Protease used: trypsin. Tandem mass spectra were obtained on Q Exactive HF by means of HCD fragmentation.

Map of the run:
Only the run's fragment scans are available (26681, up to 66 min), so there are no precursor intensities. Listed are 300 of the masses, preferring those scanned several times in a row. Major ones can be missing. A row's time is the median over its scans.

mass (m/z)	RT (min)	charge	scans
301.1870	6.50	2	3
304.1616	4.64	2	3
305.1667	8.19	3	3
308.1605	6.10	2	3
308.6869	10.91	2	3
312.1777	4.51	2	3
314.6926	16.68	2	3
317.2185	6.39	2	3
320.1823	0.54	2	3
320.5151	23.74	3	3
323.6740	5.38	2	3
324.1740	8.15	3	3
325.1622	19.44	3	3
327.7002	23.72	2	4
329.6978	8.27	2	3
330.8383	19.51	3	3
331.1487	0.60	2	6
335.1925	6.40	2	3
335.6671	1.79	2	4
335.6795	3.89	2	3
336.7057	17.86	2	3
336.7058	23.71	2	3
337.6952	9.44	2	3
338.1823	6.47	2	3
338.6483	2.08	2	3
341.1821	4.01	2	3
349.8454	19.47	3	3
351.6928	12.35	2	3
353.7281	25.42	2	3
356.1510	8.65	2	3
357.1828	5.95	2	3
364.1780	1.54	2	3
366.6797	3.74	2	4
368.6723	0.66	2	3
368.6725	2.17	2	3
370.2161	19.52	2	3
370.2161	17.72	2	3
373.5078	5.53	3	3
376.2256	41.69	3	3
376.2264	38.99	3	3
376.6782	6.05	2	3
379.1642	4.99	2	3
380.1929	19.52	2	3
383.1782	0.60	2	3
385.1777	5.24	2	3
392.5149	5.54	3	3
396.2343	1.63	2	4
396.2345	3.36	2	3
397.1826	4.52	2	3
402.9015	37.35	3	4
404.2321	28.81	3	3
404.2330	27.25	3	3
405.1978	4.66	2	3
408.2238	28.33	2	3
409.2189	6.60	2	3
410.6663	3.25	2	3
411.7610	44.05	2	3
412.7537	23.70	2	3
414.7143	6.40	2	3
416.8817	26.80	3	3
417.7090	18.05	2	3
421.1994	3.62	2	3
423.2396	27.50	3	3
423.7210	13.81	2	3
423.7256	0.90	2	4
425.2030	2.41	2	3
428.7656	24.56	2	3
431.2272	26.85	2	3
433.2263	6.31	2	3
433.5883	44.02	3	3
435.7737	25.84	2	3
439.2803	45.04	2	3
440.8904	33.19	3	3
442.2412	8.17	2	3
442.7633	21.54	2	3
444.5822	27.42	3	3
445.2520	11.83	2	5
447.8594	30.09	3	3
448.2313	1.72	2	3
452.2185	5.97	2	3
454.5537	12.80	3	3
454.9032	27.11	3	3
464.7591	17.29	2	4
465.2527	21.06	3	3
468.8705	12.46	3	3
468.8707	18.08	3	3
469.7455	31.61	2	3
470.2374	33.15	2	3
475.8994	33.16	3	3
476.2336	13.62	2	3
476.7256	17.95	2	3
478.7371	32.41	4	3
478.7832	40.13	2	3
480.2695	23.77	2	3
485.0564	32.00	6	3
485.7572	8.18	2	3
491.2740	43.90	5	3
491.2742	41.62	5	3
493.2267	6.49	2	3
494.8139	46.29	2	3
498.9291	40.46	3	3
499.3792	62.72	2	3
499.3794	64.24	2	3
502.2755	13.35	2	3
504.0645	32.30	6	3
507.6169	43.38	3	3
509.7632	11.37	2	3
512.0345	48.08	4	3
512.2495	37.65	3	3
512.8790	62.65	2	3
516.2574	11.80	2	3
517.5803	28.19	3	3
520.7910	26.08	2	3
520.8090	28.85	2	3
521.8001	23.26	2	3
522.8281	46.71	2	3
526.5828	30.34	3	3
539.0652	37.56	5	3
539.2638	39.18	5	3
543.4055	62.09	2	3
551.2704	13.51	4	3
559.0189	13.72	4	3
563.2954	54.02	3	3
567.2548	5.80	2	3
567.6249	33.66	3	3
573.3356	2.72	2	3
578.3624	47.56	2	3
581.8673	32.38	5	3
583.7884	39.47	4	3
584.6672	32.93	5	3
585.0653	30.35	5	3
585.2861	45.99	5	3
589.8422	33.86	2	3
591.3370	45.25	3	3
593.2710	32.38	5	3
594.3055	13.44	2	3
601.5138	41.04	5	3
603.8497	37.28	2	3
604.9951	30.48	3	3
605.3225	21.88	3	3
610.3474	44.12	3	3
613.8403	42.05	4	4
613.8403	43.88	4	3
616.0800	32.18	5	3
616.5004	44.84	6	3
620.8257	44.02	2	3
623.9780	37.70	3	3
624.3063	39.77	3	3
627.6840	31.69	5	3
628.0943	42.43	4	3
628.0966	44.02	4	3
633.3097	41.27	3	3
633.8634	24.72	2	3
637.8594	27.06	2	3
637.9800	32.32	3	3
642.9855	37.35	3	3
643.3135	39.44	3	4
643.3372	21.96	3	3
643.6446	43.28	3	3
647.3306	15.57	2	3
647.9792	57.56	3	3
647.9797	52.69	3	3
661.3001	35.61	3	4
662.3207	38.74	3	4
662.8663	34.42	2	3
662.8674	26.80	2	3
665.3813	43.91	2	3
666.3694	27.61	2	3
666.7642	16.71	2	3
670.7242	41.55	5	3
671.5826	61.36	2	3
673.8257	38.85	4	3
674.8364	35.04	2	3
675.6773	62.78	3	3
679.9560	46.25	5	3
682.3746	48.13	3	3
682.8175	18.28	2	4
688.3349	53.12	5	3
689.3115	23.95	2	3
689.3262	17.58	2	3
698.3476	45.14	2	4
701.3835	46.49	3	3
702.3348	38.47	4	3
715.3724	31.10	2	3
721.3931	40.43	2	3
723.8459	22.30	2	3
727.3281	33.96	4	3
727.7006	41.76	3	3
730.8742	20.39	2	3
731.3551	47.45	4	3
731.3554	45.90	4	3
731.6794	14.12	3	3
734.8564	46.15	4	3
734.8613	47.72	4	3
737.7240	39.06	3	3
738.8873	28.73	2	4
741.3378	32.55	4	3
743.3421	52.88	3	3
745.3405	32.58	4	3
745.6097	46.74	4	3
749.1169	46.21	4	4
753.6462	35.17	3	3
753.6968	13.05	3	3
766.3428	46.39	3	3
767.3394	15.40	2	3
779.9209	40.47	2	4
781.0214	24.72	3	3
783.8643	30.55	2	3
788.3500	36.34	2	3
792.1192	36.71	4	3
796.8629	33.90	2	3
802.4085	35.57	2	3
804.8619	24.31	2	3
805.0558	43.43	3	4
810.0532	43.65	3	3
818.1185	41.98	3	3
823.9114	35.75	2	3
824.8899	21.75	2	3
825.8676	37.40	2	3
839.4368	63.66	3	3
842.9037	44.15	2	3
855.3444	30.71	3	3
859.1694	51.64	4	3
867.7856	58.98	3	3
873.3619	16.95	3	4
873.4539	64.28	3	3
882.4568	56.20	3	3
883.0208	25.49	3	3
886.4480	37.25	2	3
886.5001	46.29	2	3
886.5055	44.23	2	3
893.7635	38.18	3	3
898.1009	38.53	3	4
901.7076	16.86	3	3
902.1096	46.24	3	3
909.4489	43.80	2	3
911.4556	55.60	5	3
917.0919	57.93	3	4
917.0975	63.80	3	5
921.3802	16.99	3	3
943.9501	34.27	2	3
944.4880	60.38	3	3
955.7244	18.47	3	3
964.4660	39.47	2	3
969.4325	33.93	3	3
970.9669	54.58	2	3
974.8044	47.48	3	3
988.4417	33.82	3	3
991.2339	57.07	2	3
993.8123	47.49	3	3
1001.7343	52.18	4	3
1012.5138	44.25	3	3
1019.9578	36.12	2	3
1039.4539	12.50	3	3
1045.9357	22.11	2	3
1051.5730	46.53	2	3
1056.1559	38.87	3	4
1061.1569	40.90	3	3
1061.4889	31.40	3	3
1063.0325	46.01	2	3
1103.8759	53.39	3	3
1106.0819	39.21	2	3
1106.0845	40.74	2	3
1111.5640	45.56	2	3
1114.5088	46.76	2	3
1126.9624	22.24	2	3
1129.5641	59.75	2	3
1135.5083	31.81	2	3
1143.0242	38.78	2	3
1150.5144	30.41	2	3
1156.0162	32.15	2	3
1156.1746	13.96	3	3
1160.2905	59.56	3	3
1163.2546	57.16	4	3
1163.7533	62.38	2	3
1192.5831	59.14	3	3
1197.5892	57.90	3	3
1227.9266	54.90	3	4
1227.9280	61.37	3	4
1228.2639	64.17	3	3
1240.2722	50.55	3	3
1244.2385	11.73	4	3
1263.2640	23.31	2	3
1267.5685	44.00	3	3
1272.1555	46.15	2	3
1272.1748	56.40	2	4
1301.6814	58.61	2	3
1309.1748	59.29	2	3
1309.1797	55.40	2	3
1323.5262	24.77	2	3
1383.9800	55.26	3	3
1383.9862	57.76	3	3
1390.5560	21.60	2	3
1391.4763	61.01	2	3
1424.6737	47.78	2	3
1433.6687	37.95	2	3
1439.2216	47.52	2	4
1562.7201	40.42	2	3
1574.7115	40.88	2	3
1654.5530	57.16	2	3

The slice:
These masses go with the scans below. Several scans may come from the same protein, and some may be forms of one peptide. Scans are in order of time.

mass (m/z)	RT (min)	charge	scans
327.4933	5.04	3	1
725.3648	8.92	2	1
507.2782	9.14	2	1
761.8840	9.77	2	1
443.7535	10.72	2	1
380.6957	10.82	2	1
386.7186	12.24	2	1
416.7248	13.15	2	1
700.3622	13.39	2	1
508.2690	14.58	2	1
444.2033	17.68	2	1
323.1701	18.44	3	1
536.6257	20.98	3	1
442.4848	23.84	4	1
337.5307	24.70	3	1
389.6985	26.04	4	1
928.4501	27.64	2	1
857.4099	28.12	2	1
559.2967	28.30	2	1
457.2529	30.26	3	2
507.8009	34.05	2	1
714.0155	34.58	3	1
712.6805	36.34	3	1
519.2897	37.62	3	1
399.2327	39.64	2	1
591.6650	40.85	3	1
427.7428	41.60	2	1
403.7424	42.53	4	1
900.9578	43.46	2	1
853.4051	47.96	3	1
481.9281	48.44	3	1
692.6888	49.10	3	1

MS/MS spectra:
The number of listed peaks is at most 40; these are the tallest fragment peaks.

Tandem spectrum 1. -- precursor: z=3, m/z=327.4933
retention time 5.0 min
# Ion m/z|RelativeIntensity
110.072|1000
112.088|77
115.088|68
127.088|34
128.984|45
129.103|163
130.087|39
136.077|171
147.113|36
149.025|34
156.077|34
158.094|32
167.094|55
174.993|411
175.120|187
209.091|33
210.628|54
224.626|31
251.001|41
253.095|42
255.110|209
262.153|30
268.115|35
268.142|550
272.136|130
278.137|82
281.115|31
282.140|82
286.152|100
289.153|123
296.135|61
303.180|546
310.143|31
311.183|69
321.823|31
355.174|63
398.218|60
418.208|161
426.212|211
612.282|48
Peak identities: immonium H at 110.072; immonium R-NH3 at 112.088; y1-NH3 at 158.094; y1 at 175.120; HD internal at 253.095; b2-NH3 at 255.110; b2 at 272.136; y4 2+ at 278.137; b5 2+ at 282.140; y2-NH3 at 286.152; y7 3+ at 289.153; y2 at 303.180; RPG internal at 311.183; p-NH3 3+ at 321.823; y6 2+ at 355.174; a4 at 398.218; y3 at 418.208; b4 at 426.212; y5 at 612.282
Assignment: DRPGHDQR (confidence 99%)

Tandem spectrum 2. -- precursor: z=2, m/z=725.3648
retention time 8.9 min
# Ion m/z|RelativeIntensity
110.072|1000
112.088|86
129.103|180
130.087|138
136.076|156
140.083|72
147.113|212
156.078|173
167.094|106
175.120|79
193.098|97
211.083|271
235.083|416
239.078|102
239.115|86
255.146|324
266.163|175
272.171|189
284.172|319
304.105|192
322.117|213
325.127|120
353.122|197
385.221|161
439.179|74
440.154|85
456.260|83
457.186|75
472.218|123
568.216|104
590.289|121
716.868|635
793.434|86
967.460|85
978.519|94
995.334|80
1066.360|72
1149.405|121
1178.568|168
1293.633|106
Peak identities: no ion series assigned
Assignment: none found

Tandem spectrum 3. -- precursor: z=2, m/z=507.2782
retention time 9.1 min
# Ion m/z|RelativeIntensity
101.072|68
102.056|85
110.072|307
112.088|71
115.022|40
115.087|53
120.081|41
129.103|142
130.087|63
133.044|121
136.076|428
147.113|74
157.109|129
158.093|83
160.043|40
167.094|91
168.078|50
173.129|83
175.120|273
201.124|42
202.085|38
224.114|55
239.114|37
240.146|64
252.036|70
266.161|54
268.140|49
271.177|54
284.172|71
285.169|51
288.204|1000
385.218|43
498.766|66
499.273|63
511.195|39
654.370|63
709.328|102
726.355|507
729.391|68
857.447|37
Peak identities: immonium Q at 101.072; immonium R-NH3 at 112.088; y1-H2O at 157.109; y1-NH3 at 158.093; y1 at 175.120; b2-NH3 at 268.140; y2-NH3 at 271.177; b2 at 285.169; y2 at 288.204; y3-H2O at 385.218; p-NH3 2+ at 498.766; b7-NH3 at 709.328; b7 at 726.355; y7 at 729.391; y8 at 857.447
Assignment: RQPAASDLR (confidence 99%)

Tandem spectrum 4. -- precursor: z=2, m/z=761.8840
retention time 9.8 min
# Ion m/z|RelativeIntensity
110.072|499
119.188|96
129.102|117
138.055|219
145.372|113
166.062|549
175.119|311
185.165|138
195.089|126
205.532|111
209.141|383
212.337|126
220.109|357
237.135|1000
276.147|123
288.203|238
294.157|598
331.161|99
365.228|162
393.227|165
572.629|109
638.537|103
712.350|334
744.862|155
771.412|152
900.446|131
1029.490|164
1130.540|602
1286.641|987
Peak identities: immonium H at 110.072; y1 at 175.119; HG internal at 195.089; a2 at 209.141; b2 at 237.135; b3-H2O at 276.147; b3 at 294.157; a4 at 365.228; b4 at 393.227; y13 2+ at 712.350; y7 at 771.412; y8 at 900.446; y9 at 1029.490; y10 at 1130.540; y12 at 1286.641
Assignment: VHGVTEETTTGVHR (confidence 99%)

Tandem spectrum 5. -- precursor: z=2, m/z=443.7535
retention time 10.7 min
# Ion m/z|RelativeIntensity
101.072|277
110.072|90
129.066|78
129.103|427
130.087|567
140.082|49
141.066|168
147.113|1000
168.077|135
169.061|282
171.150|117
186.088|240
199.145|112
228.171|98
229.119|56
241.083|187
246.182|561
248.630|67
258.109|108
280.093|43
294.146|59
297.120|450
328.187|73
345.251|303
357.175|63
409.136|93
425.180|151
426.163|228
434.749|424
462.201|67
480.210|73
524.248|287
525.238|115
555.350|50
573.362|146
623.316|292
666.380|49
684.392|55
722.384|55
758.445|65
Peak identities: a1 at 101.072; y1-H2O at 129.103; y1-NH3 at 130.087; y1 at 147.113; b2-H2O at 168.077; b2-NH3 at 169.061; VV-CO internal at 171.150; b2 at 186.088; VV internal at 199.145; y2-H2O at 228.171; EV internal at 229.119; y2 at 246.182; QE internal at 258.109; b3-NH3 at 297.120; EVV internal at 328.187; y3 at 345.251; QEV internal at 357.175; b4-H2O at 425.180; b4-NH3 at 426.163; p-H2O 2+ at 434.749; b5-H2O at 524.248; y5-H2O at 555.350; y5 at 573.362; b6-H2O at 623.316; y6-NH3 at 684.392; b7-H2O at 722.384; y7 at 758.445
Assignment: QGQEVVVK (confidence 99%)

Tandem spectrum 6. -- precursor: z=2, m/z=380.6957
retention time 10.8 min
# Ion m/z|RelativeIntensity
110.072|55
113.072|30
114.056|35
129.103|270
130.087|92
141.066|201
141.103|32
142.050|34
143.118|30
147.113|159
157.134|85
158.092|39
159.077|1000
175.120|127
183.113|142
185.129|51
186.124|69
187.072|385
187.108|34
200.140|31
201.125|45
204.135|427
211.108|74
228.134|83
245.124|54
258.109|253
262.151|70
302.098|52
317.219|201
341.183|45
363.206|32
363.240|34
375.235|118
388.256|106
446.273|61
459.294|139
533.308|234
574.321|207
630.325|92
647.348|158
Peak identities: y1-H2O at 129.103; y1-NH3 at 130.087; y1 at 147.113; AL-CO internal at 157.134; a2 at 159.077; AL internal at 185.129; y2-H2O at 186.124; b2 at 187.072; y2-NH3 at 187.108; y2 at 204.135; ADA internal at 258.109; b3 at 302.098; y3 at 317.219; y4 at 388.256; y5 at 459.294; y6 at 574.321
Assignment: DADAALGK (confidence 99%)

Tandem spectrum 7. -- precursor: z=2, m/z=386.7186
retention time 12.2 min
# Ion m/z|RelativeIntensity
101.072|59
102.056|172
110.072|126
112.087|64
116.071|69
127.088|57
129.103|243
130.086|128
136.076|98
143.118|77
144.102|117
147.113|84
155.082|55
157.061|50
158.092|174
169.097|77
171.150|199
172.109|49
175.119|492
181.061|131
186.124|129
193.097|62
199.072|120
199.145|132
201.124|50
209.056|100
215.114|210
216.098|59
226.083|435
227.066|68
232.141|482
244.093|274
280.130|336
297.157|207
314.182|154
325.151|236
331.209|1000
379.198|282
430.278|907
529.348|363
Peak identities: a1 at 102.056; immonium R-NH3 at 112.087; y1-NH3 at 158.092; VV-CO internal at 171.150; y1 at 175.119; VV internal at 199.145; y2-NH3 at 215.114; a2 at 216.098; b2-H2O at 226.083; b2-NH3 at 227.066; y2 at 232.141; b2 at 244.093; y3-NH3 at 314.182; b3-H2O at 325.151; y3 at 331.209; y4 at 430.278; y5 at 529.348
Assignment: ENVVVGR (confidence 99%)

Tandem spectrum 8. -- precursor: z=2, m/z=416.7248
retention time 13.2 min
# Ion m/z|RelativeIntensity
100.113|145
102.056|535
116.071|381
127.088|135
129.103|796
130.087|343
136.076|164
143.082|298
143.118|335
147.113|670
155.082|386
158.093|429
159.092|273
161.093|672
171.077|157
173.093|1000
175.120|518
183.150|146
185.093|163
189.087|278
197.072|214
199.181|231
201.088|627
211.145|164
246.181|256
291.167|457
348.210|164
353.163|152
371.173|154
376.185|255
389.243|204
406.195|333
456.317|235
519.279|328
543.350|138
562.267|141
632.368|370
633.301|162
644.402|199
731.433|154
Peak identities: immonium E at 102.056; y1-H2O at 129.103; y1-NH3 at 130.087; y1 at 147.113; a2 at 173.093; b2 at 201.088; y3 at 291.167; y4 at 406.195; y5 at 519.279; y6 at 632.368
Assignment: AEIIDGSK (confidence 99%)

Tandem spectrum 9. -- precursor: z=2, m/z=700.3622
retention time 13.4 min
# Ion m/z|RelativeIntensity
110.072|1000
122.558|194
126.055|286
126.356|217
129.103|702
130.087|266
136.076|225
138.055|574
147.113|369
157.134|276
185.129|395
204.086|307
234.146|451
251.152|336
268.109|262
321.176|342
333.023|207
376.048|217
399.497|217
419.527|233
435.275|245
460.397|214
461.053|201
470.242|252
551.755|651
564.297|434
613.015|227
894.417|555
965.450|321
Peak identities: immonium H at 110.072; y1-H2O at 129.103; y1-NH3 at 130.087; y1 at 147.113; a2 at 157.134; b2 at 185.129; y2 at 234.146; IH internal at 251.152; y3 at 321.176; b4 at 435.275; y12 2+ at 551.755; y6 at 564.297; y10 at 894.417; y11 at 965.450
Assignment: AIIHAGTGN[Deamidated]GSVSSK (confidence 95%)

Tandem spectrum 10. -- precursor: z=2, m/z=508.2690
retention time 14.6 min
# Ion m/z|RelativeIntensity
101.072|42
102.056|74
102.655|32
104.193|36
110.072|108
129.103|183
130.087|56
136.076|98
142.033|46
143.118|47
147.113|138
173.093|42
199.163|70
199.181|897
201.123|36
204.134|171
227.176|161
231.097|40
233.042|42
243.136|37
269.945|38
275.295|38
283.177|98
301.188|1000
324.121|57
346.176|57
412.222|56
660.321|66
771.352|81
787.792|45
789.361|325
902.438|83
Peak identities: immonium E at 102.056; y1-H2O at 129.103; y1-NH3 at 130.087; y1 at 147.113; a2 at 199.181; y2 at 204.134; b2 at 227.176; ET internal at 231.097; IE internal at 243.136; y3-H2O at 283.177; y3 at 301.188; y4-H2O at 412.222; y6 at 660.321; y7-H2O at 771.352; y7 at 789.361; y8 at 902.438
Assignment: LIEETEPGK (confidence 99%)

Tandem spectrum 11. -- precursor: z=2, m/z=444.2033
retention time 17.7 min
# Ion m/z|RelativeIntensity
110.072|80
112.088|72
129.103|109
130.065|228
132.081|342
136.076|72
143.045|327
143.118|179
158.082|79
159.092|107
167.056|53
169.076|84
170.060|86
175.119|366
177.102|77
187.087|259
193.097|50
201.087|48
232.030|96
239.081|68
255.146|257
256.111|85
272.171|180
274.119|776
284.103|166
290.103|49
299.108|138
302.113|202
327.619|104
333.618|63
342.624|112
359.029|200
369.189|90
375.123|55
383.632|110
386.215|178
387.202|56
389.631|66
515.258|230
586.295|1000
Peak identities: immonium R-NH3 at 112.088; immonium W at 159.092; y1 at 175.119; AE internal at 201.087; y2-NH3 at 255.146; y2 at 272.171; a2 at 274.119; b2-H2O at 284.103; b2 at 302.113; y3-NH3 at 369.189; y3 at 386.215; y4 at 515.258; y5 at 586.295
Assignment: DWAENPR (confidence 99%)

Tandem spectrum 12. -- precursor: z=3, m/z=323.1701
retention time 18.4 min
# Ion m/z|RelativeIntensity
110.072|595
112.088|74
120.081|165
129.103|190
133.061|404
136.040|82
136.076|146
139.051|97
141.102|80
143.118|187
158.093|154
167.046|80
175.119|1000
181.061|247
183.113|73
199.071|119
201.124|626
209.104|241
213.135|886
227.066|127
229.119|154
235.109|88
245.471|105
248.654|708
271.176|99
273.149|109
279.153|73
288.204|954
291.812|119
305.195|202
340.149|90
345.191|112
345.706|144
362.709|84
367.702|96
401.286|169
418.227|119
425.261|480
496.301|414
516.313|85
Peak identities: immonium H at 110.072; immonium R-NH3 at 112.088; y1-NH3 at 158.093; y1 at 175.119; DL-CO internal at 201.124; AH internal at 209.104; y3 2+ at 213.135; b2-NH3 at 227.066; DL internal at 229.119; y4 2+ at 248.654; y2-NH3 at 271.176; y2 at 288.204; y5 2+ at 305.195; y6 2+ at 362.709; y7-NH3 2+ at 418.227; y3 at 425.261; y4 at 496.301
Assignment: DQDLAHLR (confidence 99%)

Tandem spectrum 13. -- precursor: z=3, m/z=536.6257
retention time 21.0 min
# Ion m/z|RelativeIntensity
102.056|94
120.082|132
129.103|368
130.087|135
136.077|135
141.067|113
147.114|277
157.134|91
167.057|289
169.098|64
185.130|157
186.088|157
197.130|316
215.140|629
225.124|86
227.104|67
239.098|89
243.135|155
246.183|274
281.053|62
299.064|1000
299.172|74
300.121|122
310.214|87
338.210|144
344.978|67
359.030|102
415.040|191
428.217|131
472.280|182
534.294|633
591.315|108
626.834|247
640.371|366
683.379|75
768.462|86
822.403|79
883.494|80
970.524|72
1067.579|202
Peak identities: no ion series assigned
Assignment: unknown

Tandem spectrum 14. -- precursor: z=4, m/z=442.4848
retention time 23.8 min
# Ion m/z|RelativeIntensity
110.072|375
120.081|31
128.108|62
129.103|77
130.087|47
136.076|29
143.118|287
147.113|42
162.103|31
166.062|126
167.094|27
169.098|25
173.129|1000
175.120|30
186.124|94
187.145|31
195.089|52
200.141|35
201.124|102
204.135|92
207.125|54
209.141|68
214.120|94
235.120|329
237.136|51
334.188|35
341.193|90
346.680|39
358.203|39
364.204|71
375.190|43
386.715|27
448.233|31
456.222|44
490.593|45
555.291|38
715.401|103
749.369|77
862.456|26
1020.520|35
Peak identities: immonium H at 110.072; y1-H2O at 129.103; y1-NH3 at 130.087; y1 at 147.113; GH-CO internal at 167.094; a2 at 173.129; y2-H2O at 186.124; GH internal at 195.089; b2 at 201.124; y2 at 204.135; PH-CO internal at 207.125; HV-CO internal at 209.141; VN internal at 214.120; PH internal at 235.120; HV internal at 237.136; PHV internal at 334.188; y3 at 341.193; y6 2+ at 346.680; y7 2+ at 375.190; PHVN internal at 448.233; y4 at 456.222; y14 3+ at 490.593; y5 at 555.291; y7 at 749.369; y8 at 862.456; y10 at 1020.520
Assignment: SLPHVNVGTIGHVDHGK (confidence 90%)

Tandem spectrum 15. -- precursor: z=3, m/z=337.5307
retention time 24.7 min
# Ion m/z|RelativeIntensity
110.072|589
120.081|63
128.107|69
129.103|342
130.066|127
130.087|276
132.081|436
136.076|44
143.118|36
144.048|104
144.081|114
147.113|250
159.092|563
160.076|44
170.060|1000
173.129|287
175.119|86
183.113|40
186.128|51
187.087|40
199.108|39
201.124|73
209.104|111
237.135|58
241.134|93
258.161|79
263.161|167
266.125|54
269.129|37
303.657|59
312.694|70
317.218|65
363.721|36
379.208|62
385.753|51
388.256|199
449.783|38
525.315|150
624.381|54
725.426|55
Peak identities: immonium H at 110.072; y1-H2O at 129.103; y1-NH3 at 130.087; y1 at 147.113; immonium W at 159.092; VT-CO internal at 173.129; VT-H2O internal at 183.113; VT internal at 201.124; HA internal at 209.104; VH internal at 237.135; a2 at 258.161; y5 2+ at 263.161; HAG internal at 266.125; y6 2+ at 312.694; y3 at 317.218; HAGL internal at 379.208; y4 at 388.256; y5 at 525.315; y6 at 624.381; y7 at 725.426
Assignment: WVTVHAGLK (confidence 99%)

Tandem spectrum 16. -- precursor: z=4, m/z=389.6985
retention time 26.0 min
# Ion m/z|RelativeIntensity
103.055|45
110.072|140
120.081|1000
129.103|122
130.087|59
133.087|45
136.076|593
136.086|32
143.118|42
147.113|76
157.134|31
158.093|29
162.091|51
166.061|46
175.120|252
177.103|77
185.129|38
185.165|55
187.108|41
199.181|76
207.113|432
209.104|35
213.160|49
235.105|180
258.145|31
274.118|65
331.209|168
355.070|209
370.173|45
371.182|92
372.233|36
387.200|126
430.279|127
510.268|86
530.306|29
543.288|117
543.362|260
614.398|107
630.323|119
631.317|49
Peak identities: immonium H at 110.072; immonium F at 120.081; y1-H2O at 129.103; y1-NH3 at 130.087; a2 at 143.118; y1 at 147.113; y3 2+ at 207.113; a3 at 258.145; y4 at 510.268; b12-H2O 2+ at 631.317
Assignment: VADHVGFTFAPHEK isolated at M+1 (confidence 50%); else something else (confidence 50%)

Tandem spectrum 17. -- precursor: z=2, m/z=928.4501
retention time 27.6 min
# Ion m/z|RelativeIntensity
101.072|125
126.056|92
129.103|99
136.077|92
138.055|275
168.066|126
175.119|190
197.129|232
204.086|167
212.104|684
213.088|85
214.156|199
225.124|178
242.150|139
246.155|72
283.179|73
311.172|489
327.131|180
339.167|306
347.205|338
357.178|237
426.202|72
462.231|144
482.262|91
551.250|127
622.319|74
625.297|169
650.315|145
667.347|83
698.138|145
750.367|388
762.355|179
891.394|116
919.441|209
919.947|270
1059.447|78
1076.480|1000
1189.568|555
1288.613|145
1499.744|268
Peak identities: a1 at 101.072; immonium Y at 136.077; y1 at 175.119; PN internal at 212.104; DP internal at 213.088; a2 at 214.156; b2-NH3 at 225.124; b2 at 242.150; y2 at 246.155; PNV internal at 311.172; DPN internal at 327.131; b3-H2O at 339.167; y3 at 347.205; b3 at 357.178; DPNV internal at 426.202; y4 at 462.231; b5-NH3 at 551.250; y5 at 625.297; b6-NH3 at 650.315; b6 at 667.347; y13 2+ at 750.367; y6 at 762.355; y7 at 891.394; p-H2O 2+ at 919.441; p-NH3 2+ at 919.947; y9-NH3 at 1059.447; y9 at 1076.480; y10 at 1189.568; y13 at 1499.744
Assignment: QLDPNVIGQEHYDTAR (confidence 99%)

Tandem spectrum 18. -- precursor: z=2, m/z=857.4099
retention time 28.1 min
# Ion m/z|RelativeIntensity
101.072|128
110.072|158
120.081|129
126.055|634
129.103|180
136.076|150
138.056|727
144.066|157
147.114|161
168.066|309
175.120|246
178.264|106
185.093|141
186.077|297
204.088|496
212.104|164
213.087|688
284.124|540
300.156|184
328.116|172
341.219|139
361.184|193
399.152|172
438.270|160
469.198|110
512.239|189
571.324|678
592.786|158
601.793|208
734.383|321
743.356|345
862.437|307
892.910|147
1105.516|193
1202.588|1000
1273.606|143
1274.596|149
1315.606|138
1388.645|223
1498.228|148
Peak identities: no ion series assigned
Assignment: unknown

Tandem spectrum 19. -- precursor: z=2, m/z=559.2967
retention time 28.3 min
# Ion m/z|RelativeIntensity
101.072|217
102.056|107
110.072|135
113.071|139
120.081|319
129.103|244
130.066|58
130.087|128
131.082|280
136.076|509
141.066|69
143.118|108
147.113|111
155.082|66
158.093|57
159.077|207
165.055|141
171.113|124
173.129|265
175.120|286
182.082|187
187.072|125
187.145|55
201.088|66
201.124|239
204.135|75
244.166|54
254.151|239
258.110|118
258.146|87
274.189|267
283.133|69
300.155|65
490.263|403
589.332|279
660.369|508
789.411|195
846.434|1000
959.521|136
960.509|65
Peak identities: no ion series assigned
Assignment: unknown

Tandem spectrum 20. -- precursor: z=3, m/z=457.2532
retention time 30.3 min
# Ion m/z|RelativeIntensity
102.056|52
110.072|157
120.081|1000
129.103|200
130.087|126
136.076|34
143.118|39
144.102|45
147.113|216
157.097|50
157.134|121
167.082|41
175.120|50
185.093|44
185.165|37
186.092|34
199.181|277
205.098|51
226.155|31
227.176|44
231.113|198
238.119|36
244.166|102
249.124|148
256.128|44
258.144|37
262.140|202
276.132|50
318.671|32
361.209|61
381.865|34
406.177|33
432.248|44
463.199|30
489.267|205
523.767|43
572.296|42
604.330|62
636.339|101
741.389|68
Peak identities: immonium E at 102.056; immonium H at 110.072; immonium F at 120.081; y1-H2O at 129.103; y1-NH3 at 130.087; y1 at 147.113; PS-CO internal at 157.097; PS-H2O internal at 167.082; PS internal at 185.093; a2 at 199.181; b2 at 227.176; PSA-H2O internal at 238.119; PSA internal at 256.128; y2-H2O at 258.144; y11 3+ at 381.865; y10 2+ at 523.767; y11 2+ at 572.296; y6 at 604.330; y7 at 741.389
Assignment: LLPSAFHGTGLEK (confidence 90%)

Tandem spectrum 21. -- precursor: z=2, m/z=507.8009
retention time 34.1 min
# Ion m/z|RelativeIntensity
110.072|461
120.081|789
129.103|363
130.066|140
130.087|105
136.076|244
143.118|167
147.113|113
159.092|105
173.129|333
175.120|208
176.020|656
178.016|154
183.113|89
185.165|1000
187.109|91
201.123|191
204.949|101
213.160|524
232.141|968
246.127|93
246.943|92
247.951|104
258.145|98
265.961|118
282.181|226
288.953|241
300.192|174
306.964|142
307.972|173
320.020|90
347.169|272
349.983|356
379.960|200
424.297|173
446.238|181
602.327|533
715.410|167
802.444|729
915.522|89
Peak identities: LS-CO internal at 173.129; y1 at 175.120; LS-H2O internal at 183.113; a2 at 185.165; LS internal at 201.123; b2 at 213.160; y2 at 232.141; SLG internal at 258.145; b3-H2O at 282.181; b3 at 300.192; y3 at 347.169; y4 at 446.238; y6 at 602.327; y7 at 715.410; y8 at 802.444; y9 at 915.522
Assignment: VLSLGVVN[Deamidated]GR (confidence 99%)

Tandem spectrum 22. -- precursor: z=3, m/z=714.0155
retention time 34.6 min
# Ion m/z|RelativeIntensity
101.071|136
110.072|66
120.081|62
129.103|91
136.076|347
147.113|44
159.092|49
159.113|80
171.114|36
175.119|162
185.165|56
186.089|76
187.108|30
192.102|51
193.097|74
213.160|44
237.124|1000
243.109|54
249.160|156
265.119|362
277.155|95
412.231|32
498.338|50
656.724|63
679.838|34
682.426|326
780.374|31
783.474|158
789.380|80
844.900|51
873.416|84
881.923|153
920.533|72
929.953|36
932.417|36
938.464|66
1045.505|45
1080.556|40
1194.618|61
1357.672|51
Peak identities: immonium Q at 101.071; immonium H at 110.072; immonium Y at 136.076; IG internal at 171.114; y1 at 175.119; GQ internal at 186.089; a2 at 237.124; GQG internal at 243.109; YI-CO internal at 249.160; b2 at 265.119; YI internal at 277.155; y4 at 498.338; y6 at 682.426; y13-H2O 2+ at 780.374; y7 at 783.474; y13 2+ at 789.380; y14-NH3 2+ at 844.900; y15-NH3 2+ at 873.416; y15 2+ at 881.923; y8 at 920.533; y16-NH3 2+ at 929.953; y16 2+ at 938.464; y9 at 1080.556; y11 at 1357.672
Assignment: TYIGQGYYNC[Carbamidomethyl]HTPSPILR (confidence 99%)

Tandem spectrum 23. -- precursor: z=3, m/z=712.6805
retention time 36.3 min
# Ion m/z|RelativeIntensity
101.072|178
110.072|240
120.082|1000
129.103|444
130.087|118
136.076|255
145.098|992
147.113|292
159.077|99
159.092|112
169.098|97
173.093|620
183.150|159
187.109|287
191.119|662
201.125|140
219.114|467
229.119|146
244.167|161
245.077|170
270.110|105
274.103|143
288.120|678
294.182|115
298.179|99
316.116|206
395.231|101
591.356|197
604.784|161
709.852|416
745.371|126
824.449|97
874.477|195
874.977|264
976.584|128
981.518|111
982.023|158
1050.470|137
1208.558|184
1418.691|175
Peak identities: immonium H at 110.072; immonium F at 120.082; y1-H2O at 129.103; y1-NH3 at 130.087; immonium Y at 136.076; y1 at 147.113; SA internal at 159.077; AP internal at 169.098; a2 at 191.119; LS internal at 201.125; b2 at 219.114; LD internal at 229.119; DE internal at 245.077; PLS internal at 298.179; DEA internal at 316.116; y12 2+ at 604.784; y14 2+ at 709.852; y15 2+ at 745.371; y12 at 1208.558; y14 at 1418.691
Assignment: AFLDEAAPLSAGSHAE[Methyl]STGYK (confidence 35%); else something else (confidence 65%)

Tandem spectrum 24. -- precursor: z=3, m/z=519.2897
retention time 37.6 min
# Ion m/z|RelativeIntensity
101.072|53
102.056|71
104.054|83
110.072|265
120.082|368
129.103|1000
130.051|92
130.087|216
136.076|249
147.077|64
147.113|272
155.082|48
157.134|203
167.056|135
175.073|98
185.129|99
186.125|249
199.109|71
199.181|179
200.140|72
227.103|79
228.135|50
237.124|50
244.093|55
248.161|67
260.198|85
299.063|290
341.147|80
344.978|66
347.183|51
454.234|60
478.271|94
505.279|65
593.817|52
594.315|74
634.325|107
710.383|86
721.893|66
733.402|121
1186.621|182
Peak identities: immonium E at 102.056; immonium M at 104.054; y1-H2O at 129.103; y1-NH3 at 130.087; y1 at 147.113; a2 at 157.134; b2 at 185.129; y2 at 260.198; PEN internal at 341.147; b7-NH3 2+ at 347.183; PENI internal at 454.234; y4 at 505.279; y10 2+ at 593.817; y10 2+ 13C at 594.315; y5 at 634.325; b7 at 710.383; y13 2+ at 721.893; y6 at 733.402; y10 at 1186.621
Assignment: IAGKPENIVENMIK (confidence 99%)

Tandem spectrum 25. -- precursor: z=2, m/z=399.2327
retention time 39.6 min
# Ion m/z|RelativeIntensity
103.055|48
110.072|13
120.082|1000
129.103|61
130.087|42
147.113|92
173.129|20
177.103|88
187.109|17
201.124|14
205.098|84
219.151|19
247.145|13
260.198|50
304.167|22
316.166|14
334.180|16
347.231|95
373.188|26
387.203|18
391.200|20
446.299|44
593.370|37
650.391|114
Peak identities: immonium F at 120.082; y1-H2O at 129.103; y1-NH3 at 130.087; y1 at 147.113; SL-CO internal at 173.129; a2 at 177.103; VS internal at 187.109; SL internal at 201.124; b2 at 205.098; FV-CO internal at 219.151; FV internal at 247.145; y2 at 260.198; GFV internal at 304.167; FVS-H2O internal at 316.166; FVS internal at 334.180; y3 at 347.231; GFVS internal at 391.200; y4 at 446.299; y5 at 593.370; y6 at 650.391
Assignment: FGFVSLK (confidence 99%)

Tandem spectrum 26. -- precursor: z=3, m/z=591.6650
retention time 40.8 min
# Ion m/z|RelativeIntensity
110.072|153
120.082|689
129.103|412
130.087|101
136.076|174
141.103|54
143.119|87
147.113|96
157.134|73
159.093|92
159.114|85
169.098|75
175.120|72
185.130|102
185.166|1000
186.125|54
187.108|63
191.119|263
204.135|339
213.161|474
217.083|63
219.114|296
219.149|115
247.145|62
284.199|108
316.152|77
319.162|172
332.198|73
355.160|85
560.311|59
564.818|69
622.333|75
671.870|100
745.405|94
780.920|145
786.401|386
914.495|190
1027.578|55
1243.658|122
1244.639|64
Peak identities: immonium F at 120.082; y1-H2O at 129.103; y1-NH3 at 130.087; y1 at 147.113; LA-CO internal at 157.134; LA internal at 185.130; a2 at 185.166; y2-H2O at 186.125; y2-NH3 at 187.108; AF-CO internal at 191.119; y2 at 204.135; b2 at 213.161; DT internal at 217.083; AF internal at 219.114; FV-CO internal at 219.149; FV internal at 247.145; b3 at 284.199; VDT internal at 316.152; y3 at 319.162; LAF internal at 332.198; PEQ internal at 355.160; y5 at 560.311; y10 2+ at 564.818; y11 2+ at 622.333; y12 2+ at 671.870; y13 2+ at 745.405; y14 2+ at 780.920; y7 at 786.401; y8 at 914.495; y9 at 1027.578; y11 at 1243.658
Assignment: VLAFVDTIKPEQIDGK (confidence 99%)

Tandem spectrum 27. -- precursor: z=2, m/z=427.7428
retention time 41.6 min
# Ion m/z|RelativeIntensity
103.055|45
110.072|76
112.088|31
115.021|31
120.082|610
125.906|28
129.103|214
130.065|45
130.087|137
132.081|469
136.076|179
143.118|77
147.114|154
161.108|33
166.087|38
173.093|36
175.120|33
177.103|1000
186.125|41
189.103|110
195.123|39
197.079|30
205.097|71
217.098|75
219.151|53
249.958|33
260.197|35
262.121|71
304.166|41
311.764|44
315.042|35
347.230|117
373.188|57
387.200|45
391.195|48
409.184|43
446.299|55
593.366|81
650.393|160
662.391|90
Compared with scan 25, this peptide measures about 57.02 Da heavier. Recurring here: scan 25's y1, y2, y3, y4, y5 and y6. Shifted by that mass: that scan's b2 to 262.121.
Peak identities: immonium F at 120.082; y1-H2O at 129.103; y1-NH3 at 130.087; y1 at 147.114; a1 at 177.103; b1 at 205.097; y2 at 260.197; b2 at 262.121; GFV internal at 304.166; y3 at 347.230; GFVS internal at 391.195; b3 at 409.184; y4 at 446.299; y5 at 593.366; y6 at 650.393
Assignment: [Carbamidomethyl]-FGFVSLK (confidence 85%); else something else (confidence 15%)

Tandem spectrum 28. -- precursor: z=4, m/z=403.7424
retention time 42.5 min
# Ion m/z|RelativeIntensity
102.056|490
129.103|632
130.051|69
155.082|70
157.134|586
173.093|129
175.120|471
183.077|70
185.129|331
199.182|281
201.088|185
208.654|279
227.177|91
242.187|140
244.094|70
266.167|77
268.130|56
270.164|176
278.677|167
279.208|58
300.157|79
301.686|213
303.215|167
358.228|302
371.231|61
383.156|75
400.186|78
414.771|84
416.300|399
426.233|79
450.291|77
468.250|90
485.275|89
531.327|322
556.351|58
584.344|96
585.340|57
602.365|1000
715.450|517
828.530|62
Peak identities: immonium E at 102.056; AL-CO internal at 157.134; EA-CO internal at 173.093; y1 at 175.120; EA-H2O internal at 183.077; AL internal at 185.129; LI-CO internal at 199.182; EA internal at 201.088; y3 2+ at 208.654; LI internal at 227.177; b2 at 242.187; EN internal at 244.094; y4 2+ at 266.167; VEA internal at 300.157; y5 2+ at 301.686; y2 at 303.215; y6 2+ at 358.228; b3 at 371.231; y7 2+ at 414.771; y3 at 416.300; y8 2+ at 450.291; b4-NH3 at 468.250; b4 at 485.275; y4 at 531.327; a5 at 556.351; b5 at 584.344; y5-NH3 at 585.340; y5 at 602.365; y6 at 715.450; y7 at 828.530
Assignment: LKENVEALIADLKR (confidence 99%)

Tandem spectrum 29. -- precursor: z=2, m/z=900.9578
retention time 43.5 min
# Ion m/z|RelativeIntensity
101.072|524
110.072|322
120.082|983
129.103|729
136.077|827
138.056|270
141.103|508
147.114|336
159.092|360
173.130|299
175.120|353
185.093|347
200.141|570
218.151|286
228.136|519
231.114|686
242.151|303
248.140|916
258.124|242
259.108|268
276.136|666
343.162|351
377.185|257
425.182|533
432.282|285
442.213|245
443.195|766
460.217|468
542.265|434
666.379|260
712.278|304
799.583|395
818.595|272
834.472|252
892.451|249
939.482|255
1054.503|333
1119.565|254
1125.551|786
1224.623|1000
Peak identities: a1 at 101.072; immonium F at 120.082; y1-H2O at 129.103; y1 at 147.114; y2-H2O at 200.141; y2 at 218.151; a2 at 248.140; b2-H2O at 258.124; b2-NH3 at 259.108; b2 at 276.136; b3 at 377.185; y4 at 432.282; b4-H2O at 460.217; y6 at 666.379; p-NH3 2+ at 892.451; y9 at 939.482; y10 at 1054.503; y11 at 1125.551; y12 at 1224.623
Assignment: QFTTVVADTGDFSTLAK (confidence 99%)

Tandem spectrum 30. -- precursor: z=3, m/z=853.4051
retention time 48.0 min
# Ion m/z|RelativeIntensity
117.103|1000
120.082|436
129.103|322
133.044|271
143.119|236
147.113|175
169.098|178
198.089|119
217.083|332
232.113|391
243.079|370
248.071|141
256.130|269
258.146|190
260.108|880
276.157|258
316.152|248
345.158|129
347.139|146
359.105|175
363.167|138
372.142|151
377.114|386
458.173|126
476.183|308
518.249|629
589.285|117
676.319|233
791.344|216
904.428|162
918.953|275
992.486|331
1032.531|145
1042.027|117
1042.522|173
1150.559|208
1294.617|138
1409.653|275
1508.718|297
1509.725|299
Peak identities: immonium F at 120.082; y1-H2O at 129.103; immonium C(cam) at 133.044; y1 at 147.113; SE internal at 217.083; a2 at 232.113; C[Carbamidomethyl]S internal at 248.071; y2-H2O at 258.146; b2 at 260.108; y2 at 276.157; SEV internal at 316.152; b3 at 347.139; C[Carbamidomethyl]SE-H2O internal at 359.105; FGSA internal at 363.167; P[Oxidation]EE internal at 372.142; C[Carbamidomethyl]SE internal at 377.114; b4-H2O at 458.173; b4 at 476.183; y4 at 518.249; y5 at 589.285; y6 at 676.319; y7 at 791.344; y8 at 904.428; y17 2+ at 918.953; y18 2+ at 992.486; y9 at 1032.531; y19 2+ at 1042.027; y19 2+ 13C at 1042.522; y11 at 1294.617; y12 at 1409.653; y13 at 1508.718; y13 13C at 1509.725
Assignment: VC[Carbamidomethyl]SEVFGSAIVDFDKIDSAP[Oxidation]EEK (confidence 75%); else something else (confidence 25%)

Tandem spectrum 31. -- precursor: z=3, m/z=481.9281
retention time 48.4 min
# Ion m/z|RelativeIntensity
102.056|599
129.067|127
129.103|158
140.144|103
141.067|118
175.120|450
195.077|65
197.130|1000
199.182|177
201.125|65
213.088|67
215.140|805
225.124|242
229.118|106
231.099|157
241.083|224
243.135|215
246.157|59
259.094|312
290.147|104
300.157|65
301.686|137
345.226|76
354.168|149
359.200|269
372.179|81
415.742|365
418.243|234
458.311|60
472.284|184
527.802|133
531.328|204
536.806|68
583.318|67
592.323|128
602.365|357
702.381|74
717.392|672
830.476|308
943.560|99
Peak identities: no ion series assigned
Assignment: unknown

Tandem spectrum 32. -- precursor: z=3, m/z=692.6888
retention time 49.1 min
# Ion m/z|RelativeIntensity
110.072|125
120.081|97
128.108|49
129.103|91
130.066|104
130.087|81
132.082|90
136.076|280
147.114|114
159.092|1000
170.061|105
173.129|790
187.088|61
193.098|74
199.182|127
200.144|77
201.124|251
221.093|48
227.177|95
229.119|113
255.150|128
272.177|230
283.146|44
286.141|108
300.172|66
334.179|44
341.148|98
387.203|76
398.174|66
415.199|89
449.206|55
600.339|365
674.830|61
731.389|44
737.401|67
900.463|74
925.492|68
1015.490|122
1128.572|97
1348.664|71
Peak identities: immonium H at 110.072; y1-H2O at 129.103; y1-NH3 at 130.087; immonium Y at 136.076; y1 at 147.114; immonium W at 159.092; a2 at 173.129; GY-CO internal at 193.098; b2 at 201.124; GY internal at 221.093; LD internal at 229.119; IW-CO internal at 272.177; DLG internal at 286.141; IW internal at 300.172; LGY internal at 334.179; PDQ internal at 341.148; b3 at 387.203; WLD internal at 415.199; DLGY internal at 449.206; y5 at 600.339; y11 2+ at 674.830; y6 at 737.401; y7 at 900.463; y8 at 1015.490; y9 at 1128.572; y11 at 1348.664
Assignment: SIWLDLGYIDYHPDQIK (confidence 99%)

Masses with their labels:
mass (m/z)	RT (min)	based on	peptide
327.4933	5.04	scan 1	DRPGHDQR
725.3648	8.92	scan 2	unknown
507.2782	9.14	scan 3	RQPAASDLR
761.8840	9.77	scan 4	VHGVTEETTTGVHR
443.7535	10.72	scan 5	QGQEVVVK
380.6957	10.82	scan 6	DADAALGK
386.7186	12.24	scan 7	ENVVVGR
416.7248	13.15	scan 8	AEIIDGSK
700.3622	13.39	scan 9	AIIHAGTGN[Deamidated]GSVSSK
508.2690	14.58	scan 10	LIEETEPGK
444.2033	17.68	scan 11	DWAENPR
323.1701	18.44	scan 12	DQDLAHLR
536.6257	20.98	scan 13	unknown
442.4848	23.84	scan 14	SLPHVNVGTIGHVDHGK
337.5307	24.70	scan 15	WVTVHAGLK
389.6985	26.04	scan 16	VADHVGFTFAPHEK isolated at M+1 (uncertain)
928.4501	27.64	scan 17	QLDPNVIGQEHYDTAR
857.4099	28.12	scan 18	unknown
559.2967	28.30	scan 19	unknown
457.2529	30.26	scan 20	LLPSAFHGTGLEK
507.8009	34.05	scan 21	VLSLGVVN[Deamidated]GR
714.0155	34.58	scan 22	TYIGQGYYNC[Carbamidomethyl]HTPSPILR
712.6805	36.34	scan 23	AFLDEAAPLSAGSHAE[Methyl]STGYK (only a guess)
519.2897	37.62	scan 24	IAGKPENIVENMIK
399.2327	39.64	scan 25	FGFVSLK
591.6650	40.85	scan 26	VLAFVDTIKPEQIDGK
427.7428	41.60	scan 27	[Carbamidomethyl]-FGFVSLK
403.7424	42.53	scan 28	LKENVEALIADLKR
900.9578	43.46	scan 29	QFTTVVADTGDFSTLAK
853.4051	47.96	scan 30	VC[Carbamidomethyl]SEVFGSAIVDFDKIDSAP[Oxidation]EEK (uncertain)
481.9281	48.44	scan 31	unknown
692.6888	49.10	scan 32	SIWLDLGYIDYHPDQIK